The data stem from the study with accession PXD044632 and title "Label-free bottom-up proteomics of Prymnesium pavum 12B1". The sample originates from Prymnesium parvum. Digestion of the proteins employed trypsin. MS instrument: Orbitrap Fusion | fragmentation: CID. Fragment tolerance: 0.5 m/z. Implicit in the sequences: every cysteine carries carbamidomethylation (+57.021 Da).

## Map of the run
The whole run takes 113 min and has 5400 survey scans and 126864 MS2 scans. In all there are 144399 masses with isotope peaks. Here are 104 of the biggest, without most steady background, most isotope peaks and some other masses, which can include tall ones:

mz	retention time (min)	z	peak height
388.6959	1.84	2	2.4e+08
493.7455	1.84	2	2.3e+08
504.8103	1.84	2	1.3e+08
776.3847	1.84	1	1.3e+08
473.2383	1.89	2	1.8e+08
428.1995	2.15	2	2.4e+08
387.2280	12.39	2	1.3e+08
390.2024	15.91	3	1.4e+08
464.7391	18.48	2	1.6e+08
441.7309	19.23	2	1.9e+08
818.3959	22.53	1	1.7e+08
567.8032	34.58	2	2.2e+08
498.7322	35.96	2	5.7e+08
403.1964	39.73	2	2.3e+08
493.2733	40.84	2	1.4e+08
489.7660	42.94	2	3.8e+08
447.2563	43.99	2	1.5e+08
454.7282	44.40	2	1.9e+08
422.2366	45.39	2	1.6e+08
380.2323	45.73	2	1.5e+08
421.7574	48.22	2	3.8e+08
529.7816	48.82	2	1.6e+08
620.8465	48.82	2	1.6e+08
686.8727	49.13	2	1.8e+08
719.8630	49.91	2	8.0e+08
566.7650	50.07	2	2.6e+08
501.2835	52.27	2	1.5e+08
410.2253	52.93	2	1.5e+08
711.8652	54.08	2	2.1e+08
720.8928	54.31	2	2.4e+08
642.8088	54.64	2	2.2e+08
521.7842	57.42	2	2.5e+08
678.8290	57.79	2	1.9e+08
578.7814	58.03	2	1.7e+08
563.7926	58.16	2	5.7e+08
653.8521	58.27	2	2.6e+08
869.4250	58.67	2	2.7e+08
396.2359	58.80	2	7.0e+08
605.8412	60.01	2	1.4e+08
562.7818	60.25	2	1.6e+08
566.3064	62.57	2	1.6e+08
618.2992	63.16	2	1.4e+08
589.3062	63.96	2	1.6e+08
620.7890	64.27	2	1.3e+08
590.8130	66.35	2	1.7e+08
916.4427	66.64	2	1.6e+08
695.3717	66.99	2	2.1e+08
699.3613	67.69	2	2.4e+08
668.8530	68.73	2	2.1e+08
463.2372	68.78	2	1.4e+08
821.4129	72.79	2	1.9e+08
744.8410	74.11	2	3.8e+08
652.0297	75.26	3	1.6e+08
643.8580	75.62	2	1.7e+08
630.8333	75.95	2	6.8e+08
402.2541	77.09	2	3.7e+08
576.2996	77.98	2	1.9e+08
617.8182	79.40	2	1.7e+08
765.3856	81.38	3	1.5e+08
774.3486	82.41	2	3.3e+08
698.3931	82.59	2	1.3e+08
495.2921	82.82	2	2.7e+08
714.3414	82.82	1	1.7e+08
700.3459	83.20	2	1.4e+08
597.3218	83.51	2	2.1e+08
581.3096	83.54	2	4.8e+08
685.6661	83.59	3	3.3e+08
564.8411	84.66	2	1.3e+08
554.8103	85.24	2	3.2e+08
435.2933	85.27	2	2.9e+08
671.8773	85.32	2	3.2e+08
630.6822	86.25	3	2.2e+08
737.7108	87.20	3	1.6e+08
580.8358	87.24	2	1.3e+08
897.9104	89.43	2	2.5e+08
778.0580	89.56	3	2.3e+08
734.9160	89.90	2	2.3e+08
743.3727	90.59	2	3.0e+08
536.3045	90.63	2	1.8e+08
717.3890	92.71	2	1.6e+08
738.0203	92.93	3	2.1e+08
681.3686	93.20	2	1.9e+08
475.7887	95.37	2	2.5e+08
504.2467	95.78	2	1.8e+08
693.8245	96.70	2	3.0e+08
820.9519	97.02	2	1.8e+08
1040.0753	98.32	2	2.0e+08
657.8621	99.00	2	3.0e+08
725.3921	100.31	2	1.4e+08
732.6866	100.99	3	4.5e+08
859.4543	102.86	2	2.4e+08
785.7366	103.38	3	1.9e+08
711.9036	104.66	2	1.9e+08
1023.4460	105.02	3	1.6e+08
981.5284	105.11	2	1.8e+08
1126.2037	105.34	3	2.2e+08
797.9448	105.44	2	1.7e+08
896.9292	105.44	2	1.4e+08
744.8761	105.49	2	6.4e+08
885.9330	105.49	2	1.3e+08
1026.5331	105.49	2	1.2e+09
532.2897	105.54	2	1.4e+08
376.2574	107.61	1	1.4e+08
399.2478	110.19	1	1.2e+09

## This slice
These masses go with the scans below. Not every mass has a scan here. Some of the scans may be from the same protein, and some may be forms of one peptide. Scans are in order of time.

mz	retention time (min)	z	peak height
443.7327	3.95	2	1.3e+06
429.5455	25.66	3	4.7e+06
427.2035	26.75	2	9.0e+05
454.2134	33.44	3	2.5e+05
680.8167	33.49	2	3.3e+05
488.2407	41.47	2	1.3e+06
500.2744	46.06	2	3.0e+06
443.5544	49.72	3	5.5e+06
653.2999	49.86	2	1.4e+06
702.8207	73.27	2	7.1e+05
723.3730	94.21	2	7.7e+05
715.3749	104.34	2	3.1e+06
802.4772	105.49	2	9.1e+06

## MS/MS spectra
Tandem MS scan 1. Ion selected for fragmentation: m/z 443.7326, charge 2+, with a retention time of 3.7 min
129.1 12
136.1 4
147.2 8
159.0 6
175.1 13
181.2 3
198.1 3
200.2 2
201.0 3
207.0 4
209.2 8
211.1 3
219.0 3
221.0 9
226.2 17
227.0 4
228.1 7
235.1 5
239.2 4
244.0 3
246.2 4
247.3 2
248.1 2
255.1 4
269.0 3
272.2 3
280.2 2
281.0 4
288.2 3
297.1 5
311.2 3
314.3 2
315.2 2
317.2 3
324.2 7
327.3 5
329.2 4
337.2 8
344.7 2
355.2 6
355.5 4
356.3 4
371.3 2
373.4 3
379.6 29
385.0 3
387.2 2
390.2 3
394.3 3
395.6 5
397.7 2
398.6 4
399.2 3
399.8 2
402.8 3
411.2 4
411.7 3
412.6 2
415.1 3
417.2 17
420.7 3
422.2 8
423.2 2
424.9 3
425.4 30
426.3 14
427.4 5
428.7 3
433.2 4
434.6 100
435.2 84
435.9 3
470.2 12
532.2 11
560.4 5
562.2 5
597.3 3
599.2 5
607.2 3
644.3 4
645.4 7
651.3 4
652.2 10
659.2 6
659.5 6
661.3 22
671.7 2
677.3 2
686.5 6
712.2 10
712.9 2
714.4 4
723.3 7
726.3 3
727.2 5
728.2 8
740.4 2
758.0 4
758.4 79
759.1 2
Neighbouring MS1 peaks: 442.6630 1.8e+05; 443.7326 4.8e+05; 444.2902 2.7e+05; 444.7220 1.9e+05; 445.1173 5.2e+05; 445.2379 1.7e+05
Interpreted peaks: y1 175.1; y3 417.2; y4 532.2; y5 661.3; y6 758.4; y6++ 379.6; b2 226.2; b3 355.2; b4 470.2; b6 712.2; y3-H2O 399.2; y6-H2O 740.4; b2-NH3 209.2; b3-H2O 337.2; p-H2O++ 434.6
Leading candidate: KPEDIER
Est. probability: 0.98

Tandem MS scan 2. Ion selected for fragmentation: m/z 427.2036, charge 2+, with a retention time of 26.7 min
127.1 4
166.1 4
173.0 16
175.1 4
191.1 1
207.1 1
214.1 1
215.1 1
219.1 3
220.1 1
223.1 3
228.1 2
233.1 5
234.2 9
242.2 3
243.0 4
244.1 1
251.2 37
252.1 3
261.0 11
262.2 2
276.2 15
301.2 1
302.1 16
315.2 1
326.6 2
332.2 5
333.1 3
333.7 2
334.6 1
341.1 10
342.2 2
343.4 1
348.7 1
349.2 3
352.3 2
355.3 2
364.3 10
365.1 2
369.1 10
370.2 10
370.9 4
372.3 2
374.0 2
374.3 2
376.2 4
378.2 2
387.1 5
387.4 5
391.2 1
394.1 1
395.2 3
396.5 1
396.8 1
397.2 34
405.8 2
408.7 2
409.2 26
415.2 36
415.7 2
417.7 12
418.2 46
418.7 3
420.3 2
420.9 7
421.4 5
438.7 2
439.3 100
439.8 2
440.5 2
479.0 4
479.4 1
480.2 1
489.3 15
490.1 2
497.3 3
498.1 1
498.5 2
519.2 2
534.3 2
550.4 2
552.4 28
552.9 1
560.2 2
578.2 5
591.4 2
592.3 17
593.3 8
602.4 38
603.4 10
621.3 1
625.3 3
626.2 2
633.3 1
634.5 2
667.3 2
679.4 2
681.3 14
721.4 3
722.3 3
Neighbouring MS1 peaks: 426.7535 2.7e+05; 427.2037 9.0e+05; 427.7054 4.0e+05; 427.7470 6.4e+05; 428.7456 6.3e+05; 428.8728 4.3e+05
Interpreted peaks: y1 175.1; y2 276.2; y3 439.3; y4 552.4; y5 681.3; y5++ 341.1; b2 173.0; b3 302.1; b4 415.2; b5 578.2; b6 679.4; b4-H2O 397.2; b5-H2O 560.2; p-H2O++ 418.2
Leading candidate: GDEIYTR
Est. probability: 0.99

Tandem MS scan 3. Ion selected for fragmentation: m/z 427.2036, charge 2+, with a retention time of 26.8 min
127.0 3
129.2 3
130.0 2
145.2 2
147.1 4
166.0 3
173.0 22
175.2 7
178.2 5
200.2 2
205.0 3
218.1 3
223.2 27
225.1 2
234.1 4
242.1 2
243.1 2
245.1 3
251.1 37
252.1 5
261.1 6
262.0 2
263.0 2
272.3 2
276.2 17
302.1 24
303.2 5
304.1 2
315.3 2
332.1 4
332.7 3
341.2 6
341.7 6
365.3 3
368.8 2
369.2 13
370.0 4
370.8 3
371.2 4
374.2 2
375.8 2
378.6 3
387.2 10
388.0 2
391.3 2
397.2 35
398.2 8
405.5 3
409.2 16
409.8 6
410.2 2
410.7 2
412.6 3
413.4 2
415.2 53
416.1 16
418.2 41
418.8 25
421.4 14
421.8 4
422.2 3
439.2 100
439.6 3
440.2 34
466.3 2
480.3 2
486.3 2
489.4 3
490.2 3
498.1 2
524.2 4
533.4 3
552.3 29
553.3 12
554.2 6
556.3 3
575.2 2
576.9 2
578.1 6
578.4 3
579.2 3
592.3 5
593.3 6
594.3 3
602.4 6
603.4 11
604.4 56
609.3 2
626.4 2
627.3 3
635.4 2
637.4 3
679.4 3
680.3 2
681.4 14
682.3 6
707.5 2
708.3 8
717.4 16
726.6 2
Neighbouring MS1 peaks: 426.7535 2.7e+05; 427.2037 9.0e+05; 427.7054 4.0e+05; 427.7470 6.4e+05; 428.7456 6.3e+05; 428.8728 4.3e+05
Same precursor as scan 2 and at about the same time. Recurring here: that scan's b3, b4, b6, y1, y2, y3, y4 and y5.
Interpreted peaks: y1 175.2; y2 276.2; y3 439.2; y4 552.3; y5 681.4; b2 173.0; b3 302.1; b4 415.2; b6 679.4; b4-H2O 397.2; a4 387.2; p-H2O++ 418.2; b4-H2O isotope 398.2; b4 isotope 416.1; y4 isotope 553.3; y5 isotope 682.3
Leading candidate: GDEIYTR
Est. probability: 0.99

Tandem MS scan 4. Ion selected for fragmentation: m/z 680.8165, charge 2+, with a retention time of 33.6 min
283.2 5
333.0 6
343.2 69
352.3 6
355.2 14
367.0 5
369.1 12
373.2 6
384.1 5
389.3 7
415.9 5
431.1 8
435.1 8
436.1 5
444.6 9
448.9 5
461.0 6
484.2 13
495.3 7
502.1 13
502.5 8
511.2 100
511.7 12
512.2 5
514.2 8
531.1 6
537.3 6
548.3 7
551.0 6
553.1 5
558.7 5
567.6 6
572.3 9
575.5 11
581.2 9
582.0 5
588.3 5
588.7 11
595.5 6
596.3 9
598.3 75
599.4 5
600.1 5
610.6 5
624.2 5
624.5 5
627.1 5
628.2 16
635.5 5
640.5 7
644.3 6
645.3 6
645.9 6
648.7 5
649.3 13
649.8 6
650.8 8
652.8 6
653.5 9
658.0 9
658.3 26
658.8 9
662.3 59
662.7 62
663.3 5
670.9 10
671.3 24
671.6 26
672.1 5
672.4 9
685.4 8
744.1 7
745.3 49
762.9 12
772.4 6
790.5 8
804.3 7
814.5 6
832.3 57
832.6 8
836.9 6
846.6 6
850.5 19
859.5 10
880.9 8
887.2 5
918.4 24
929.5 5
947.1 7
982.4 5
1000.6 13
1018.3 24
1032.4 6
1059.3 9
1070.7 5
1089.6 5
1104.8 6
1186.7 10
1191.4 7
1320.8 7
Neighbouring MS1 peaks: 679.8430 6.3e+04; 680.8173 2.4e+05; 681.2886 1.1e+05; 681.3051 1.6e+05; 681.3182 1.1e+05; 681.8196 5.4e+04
Interpreted peaks: y3 343.2; y5 511.2; y6 598.3; y7 685.4; y8 772.4; y9 859.5; y11 1059.3; b4 373.2; b5 502.1; b9 850.5; b11 1018.3; b13 1186.7; b4-H2O 355.2; b5-H2O 484.2; b7-H2O 658.3; b8-H2O 745.3; b9-H2O 832.3; y6-NH3 or y12++ 581.2; p-H2O++ 671.6; y6 isotope 599.4
Leading candidate: (ac)-ASTAESSSSPAPAR
Est. probability: 0.99

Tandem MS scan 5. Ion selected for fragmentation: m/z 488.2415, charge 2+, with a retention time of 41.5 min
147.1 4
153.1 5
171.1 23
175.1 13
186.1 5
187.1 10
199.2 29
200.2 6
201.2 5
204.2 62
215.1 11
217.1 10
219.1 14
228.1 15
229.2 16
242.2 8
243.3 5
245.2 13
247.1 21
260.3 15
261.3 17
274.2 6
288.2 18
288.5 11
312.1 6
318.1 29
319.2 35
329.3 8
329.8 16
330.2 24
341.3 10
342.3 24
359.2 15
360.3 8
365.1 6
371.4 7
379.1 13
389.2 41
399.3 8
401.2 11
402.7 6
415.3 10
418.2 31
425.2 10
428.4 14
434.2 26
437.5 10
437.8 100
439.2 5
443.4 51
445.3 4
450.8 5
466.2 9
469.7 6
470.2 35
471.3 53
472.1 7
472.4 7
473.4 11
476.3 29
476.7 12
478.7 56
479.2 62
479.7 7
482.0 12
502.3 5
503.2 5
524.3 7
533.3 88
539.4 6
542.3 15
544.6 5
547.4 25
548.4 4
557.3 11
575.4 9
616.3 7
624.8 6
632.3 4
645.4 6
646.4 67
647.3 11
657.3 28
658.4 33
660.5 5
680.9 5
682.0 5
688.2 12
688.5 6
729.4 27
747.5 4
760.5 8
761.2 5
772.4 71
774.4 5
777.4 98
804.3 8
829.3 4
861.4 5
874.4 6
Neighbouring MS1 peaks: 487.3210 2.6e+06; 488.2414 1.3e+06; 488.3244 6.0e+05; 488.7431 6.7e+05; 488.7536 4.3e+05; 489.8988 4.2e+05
Interpreted peaks: y1 147.1; y2 204.2; y3 319.2; y4 434.2; y5 533.3; y6 646.4; y7 777.4; y7++ 389.2; y8 874.4; y8++ 437.8; b2 199.2; b3 330.2; b4 443.4; b5 542.3; b6 657.3; b7 772.4; b8 829.3; y2-NH3 187.1; b3-H2O 312.1; b4-H2O 425.2; b5-H2O 524.3; a2 171.1; p-H2O++ 479.2; y6 isotope 647.3
Leading candidate: TPMLVDDGK
Est. probability: 0.99

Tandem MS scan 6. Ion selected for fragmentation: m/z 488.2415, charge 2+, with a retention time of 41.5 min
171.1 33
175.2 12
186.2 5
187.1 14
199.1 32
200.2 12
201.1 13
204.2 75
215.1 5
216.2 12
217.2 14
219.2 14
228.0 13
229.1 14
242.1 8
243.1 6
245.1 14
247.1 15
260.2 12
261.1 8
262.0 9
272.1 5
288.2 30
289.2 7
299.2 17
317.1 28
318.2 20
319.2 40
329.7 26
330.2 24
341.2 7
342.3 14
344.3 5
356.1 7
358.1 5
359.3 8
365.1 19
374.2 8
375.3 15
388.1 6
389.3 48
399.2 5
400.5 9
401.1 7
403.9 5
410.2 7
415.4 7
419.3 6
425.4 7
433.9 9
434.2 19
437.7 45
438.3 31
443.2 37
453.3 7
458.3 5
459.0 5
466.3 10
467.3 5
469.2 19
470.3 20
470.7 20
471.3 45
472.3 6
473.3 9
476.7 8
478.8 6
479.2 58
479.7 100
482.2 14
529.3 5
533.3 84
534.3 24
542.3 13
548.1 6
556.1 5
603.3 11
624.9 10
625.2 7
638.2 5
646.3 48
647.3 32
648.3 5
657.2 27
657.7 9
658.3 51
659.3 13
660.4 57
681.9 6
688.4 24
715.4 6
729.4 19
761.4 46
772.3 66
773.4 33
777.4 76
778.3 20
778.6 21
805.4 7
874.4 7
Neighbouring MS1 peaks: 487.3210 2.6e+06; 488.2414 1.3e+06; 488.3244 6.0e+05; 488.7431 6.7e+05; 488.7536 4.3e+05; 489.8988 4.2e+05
Same precursor as scan 5 and at about the same time. Shared peaks include that scan's y3, y4, y5, y6, y7, y7++, y8 and y8++.
Interpreted peaks: y2 204.2; y3 319.2; y4 434.2; y5 533.3; y6 646.3; y7 777.4; y7++ 389.3; y8 874.4; y8++ 437.7; b2 199.1; b3 330.2; b4 443.2; b5 542.3; b7 772.3; y2-H2O 186.2; y2-NH3 187.1; a2 171.1; p-H2O++ 479.2; y5 isotope 534.3; b7 isotope 773.4; y7 isotope 778.3
Leading candidate: TPMLVDDGK
Est. probability: 0.99

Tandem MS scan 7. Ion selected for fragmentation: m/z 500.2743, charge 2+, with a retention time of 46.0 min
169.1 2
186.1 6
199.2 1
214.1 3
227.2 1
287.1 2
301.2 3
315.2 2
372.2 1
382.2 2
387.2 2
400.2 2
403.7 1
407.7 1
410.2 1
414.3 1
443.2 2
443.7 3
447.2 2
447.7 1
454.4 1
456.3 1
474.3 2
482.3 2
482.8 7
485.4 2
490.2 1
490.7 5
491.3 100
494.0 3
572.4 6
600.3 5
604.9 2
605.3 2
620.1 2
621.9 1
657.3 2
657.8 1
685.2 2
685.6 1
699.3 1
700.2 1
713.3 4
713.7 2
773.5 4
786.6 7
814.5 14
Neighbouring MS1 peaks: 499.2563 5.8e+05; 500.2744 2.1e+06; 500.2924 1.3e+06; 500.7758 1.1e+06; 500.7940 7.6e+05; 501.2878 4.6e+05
Interpreted peaks: y3 301.2; y5 485.4; y7 713.3; y8 814.5; b2 186.1; b3 287.1; b2-NH3 169.1; p-H2O++ 491.3
Leading candidate: GQTIDLAGPK
Est. probability: 0.99

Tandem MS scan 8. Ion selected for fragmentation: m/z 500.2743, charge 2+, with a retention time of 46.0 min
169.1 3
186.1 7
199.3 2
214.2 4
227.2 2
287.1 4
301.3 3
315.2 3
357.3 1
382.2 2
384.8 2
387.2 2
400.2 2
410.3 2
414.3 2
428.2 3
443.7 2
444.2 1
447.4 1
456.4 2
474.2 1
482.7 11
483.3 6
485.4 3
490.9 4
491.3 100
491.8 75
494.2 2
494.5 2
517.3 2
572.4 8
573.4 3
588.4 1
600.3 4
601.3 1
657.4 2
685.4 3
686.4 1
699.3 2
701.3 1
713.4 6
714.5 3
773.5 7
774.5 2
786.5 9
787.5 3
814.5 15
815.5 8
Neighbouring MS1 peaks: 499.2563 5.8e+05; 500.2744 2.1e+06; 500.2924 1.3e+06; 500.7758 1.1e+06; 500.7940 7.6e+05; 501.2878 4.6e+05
Same precursor as scan 7 and at about the same time. The peaks in common include scan 7's b2, b3, y3, y5, y7 and y8.
Interpreted peaks: y3 301.3; y5 485.4; y7 713.4; y8 814.5; b2 186.1; b3 287.1; b4 400.2; y2-NH3 227.2; b2-NH3 169.1; p-H2O++ 491.3; y7 isotope 714.5; y8 isotope 815.5
Leading candidate: GQTIDLAGPK
Est. probability: 0.99

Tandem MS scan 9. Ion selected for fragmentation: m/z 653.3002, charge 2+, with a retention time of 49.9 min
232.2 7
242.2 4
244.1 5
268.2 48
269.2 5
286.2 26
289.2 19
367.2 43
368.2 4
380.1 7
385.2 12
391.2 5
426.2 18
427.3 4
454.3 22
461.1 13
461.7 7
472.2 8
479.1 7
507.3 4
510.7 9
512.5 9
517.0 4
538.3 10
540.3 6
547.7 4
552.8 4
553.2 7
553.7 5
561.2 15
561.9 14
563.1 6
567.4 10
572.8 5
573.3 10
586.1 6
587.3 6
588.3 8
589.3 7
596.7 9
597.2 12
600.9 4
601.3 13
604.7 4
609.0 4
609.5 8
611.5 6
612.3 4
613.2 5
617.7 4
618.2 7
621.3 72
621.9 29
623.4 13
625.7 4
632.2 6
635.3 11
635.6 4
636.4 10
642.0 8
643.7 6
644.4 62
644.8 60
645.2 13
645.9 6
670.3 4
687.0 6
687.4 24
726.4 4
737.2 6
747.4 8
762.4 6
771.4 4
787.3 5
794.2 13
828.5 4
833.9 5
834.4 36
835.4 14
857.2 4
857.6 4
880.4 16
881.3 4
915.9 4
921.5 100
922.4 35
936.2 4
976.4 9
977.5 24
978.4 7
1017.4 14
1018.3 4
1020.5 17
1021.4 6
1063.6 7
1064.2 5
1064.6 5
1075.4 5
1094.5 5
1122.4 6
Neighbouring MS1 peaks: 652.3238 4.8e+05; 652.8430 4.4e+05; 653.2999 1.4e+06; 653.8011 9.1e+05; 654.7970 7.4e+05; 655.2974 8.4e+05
Interpreted peaks: y2 232.2; y3 289.2; y4 426.2; y5 573.3; y6 687.4; y7 834.4; y8 921.5; y9 1020.5; y9++ 510.7; b3 286.2; b4 385.2; b5 472.2; b8 880.4; b9 1017.4; y6-NH3 670.3; b3-H2O 268.2; b4-H2O 367.2; b5-H2O 454.3; b6-H2O 601.3; p-H2O++ 644.4; b4-H2O isotope 368.2; y4 isotope 427.3; y7 isotope 835.4; b8 isotope 881.3; y8 isotope 922.4; b9 isotope 1018.3; y9 isotope 1021.4
Leading candidate: (ac)-AATVSFNM(ox)HGGR
Est. probability: 0.99

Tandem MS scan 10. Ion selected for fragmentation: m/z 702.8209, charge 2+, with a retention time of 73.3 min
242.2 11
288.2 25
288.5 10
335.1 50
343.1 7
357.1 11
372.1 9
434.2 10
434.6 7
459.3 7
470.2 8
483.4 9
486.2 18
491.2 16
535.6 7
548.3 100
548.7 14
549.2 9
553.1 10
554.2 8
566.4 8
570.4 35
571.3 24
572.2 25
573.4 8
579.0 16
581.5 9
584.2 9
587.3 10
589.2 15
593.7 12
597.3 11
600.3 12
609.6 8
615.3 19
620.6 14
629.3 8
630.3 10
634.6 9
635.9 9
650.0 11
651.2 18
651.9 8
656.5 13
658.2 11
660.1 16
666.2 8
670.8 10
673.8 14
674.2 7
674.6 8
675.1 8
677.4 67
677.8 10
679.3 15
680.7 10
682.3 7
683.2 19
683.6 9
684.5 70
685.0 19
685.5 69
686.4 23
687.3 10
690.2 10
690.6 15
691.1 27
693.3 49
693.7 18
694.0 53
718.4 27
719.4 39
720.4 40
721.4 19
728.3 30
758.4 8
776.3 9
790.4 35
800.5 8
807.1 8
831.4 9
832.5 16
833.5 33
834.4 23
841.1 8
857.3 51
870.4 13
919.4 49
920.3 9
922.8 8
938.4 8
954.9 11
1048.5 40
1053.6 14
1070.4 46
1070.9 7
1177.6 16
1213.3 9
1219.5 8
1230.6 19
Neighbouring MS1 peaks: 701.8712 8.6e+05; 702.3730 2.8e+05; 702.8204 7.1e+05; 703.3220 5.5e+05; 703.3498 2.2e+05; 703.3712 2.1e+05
Interpreted peaks: y2 335.1; y3 434.2; y4 548.3; y5 677.4; y6 790.4; y7 919.4; y8 1048.5; y9 1177.6; y9++ 589.2; b4 357.1; b5 486.2; b6 615.3; b7 728.3; b8 857.3; b10 1070.4; b11 1230.6; b6-H2O 597.3; p-H2O++ 694.0; y7 isotope 920.3
Leading candidate: AGVEEELENVCR
Est. probability: 0.99

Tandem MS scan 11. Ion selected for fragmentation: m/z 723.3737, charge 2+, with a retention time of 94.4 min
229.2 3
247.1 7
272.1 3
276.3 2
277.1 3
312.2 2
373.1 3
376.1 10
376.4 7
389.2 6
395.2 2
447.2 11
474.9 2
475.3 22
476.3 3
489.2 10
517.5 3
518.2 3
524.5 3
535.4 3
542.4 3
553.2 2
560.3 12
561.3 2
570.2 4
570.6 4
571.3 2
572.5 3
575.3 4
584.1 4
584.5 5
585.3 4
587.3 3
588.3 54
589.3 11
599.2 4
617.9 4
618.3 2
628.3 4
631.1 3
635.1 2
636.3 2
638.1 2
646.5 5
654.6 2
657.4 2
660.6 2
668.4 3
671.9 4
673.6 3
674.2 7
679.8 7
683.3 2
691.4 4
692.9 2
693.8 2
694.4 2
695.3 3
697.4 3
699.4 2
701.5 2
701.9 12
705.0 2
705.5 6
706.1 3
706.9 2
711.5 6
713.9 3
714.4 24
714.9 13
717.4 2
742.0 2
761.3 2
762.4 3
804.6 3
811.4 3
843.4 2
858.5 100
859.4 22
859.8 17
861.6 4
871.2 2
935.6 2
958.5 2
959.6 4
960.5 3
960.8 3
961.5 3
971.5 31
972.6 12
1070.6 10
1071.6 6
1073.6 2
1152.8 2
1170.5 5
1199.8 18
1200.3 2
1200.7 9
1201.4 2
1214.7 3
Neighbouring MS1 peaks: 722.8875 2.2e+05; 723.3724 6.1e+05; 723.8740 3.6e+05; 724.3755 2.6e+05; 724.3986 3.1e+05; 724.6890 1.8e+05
Interpreted peaks: y2 276.3; y3 389.2; y4 575.3; y5 646.5; y6 761.3; y7 858.5; y8 971.5; y9 1070.6; y10 1199.8; b2 247.1; b3 376.1; b4 475.3; b5 588.3; b10 1170.5; b2-H2O 229.2; b5-H2O 570.2; a4 447.2; a5 560.3; p-H2O++ 714.4; b4 isotope 476.3; b5 isotope 589.3; y7 isotope 859.4; y8 isotope 972.6; y9 isotope 1071.6
Leading candidate: VM(ox)EVLPDAWITR
Est. probability: 0.99

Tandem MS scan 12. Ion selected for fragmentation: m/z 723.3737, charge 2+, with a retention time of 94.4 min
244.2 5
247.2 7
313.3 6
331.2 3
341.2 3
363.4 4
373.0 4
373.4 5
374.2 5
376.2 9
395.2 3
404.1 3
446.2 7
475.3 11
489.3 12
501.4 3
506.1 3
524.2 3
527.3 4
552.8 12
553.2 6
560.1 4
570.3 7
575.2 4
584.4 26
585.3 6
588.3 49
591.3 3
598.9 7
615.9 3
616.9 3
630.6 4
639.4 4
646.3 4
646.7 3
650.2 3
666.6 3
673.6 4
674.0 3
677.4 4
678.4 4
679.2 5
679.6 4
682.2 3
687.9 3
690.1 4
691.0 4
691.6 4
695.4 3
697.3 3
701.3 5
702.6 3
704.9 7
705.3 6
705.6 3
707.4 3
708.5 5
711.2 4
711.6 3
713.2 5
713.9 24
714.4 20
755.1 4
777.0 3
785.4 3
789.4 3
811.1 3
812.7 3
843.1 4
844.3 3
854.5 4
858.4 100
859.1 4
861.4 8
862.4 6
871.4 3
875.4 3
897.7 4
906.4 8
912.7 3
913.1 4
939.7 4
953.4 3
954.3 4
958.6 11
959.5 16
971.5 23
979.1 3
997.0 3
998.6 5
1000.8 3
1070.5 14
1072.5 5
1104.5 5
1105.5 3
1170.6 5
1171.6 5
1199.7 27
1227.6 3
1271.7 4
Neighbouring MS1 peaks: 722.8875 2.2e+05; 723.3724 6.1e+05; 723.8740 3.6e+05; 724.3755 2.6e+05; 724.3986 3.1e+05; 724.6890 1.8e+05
The same precursor as scan 11 and at about the same time. Shared peaks include scan 11's b3, b4, b5, b10, y7, y8, y9 and y10.
Interpreted peaks: y7 858.4; y8 971.5; y9 1070.5; y10 1199.7; b2 247.2; b3 376.2; b4 475.3; b5 588.3; b8 871.4; b10 1170.6; b11 1271.7; b5-H2O 570.3; p-H2O++ 714.4; b10 isotope 1171.6
Leading candidate: VM(ox)EVLPDAWITR
Est. probability: 0.99

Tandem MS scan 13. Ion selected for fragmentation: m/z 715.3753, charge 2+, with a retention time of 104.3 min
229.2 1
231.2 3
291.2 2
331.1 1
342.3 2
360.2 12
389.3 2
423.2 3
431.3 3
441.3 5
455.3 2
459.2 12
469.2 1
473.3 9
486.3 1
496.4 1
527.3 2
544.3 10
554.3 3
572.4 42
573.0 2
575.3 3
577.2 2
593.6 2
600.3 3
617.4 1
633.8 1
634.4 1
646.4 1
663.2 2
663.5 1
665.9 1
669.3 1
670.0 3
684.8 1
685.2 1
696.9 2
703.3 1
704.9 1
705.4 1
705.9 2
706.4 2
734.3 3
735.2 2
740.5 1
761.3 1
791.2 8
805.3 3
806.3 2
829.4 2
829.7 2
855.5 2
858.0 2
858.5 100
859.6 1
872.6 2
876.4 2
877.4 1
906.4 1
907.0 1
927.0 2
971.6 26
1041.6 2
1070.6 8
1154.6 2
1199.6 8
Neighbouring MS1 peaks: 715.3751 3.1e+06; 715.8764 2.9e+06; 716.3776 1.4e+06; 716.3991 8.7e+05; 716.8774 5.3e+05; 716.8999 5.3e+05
Against scan 11, the neutral mass is about 16.00 Da lighter. Recurring here: that scan's y4, y7, y8, y9 and y10. Shifted by that mass: that scan's b2 to 231.2, b3 to 360.2, b4 to 459.2, b5 to 572.4.
Interpreted peaks: y4 575.3; y7 858.5; y8 971.6; y9 1070.6; y10 1199.6; y10++ 600.3; b2 231.2; b3 360.2; b4 459.2; b5 572.4; b8 855.5; b4-H2O 441.3; b5-H2O 554.3; a4 431.3; a5 544.3; y7 isotope 859.6
Leading candidate: VMEVLPDAWITR
Est. probability: 0.99

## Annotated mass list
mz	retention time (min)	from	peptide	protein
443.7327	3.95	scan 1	KPEDIER	NAD-dependent epimerase/dehydratase domain-containing protein (A0AB34K4B8)
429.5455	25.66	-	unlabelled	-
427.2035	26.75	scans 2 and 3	GDEIYTR	NAD-dependent epimerase/dehydratase domain-containing protein (A0AB34K4B8)
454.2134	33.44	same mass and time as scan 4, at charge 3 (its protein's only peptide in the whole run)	(ac)-ASTAESSSSPAPAR	GPN-loop GTPase (A0AB34IBS2) (rests on one peptide)
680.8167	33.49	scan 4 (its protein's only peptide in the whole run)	(ac)-ASTAESSSSPAPAR	GPN-loop GTPase (A0AB34IBS2) (rests on one peptide)
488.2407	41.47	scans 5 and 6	TPMLVDDGK	NAD-dependent epimerase/dehydratase domain-containing protein (A0AB34K4B8)
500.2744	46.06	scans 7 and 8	GQTIDLAGPK	NAD-dependent epimerase/dehydratase domain-containing protein (A0AB34K4B8)
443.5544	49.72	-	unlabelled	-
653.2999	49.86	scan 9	(ac)-AATVSFNM(ox)HGGR	NAD-dependent epimerase/dehydratase domain-containing protein (A0AB34K4B8)
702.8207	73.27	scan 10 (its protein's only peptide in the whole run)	AGVEEELENVCR	Uncharacterized protein (A0AB34JL73) (rests on one peptide)
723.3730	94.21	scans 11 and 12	VM(ox)EVLPDAWITR	NAD-dependent epimerase/dehydratase domain-containing protein (A0AB34K4B8)
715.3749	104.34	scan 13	VMEVLPDAWITR	NAD-dependent epimerase/dehydratase domain-containing protein (A0AB34K4B8)
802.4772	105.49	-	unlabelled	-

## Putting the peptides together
- Scans 1, 2, 3, 5, 6, 7, 8, 9, 11, 12 and 13: 6 peptides of NAD-dependent epimerase/dehydratase domain-containing protein (AB1Y20_009383, A0AB34K4B8). These scans cover residues 2-13, 51-57, 77-83, 225-234, 269-280 and 322-330 of its 337 residues.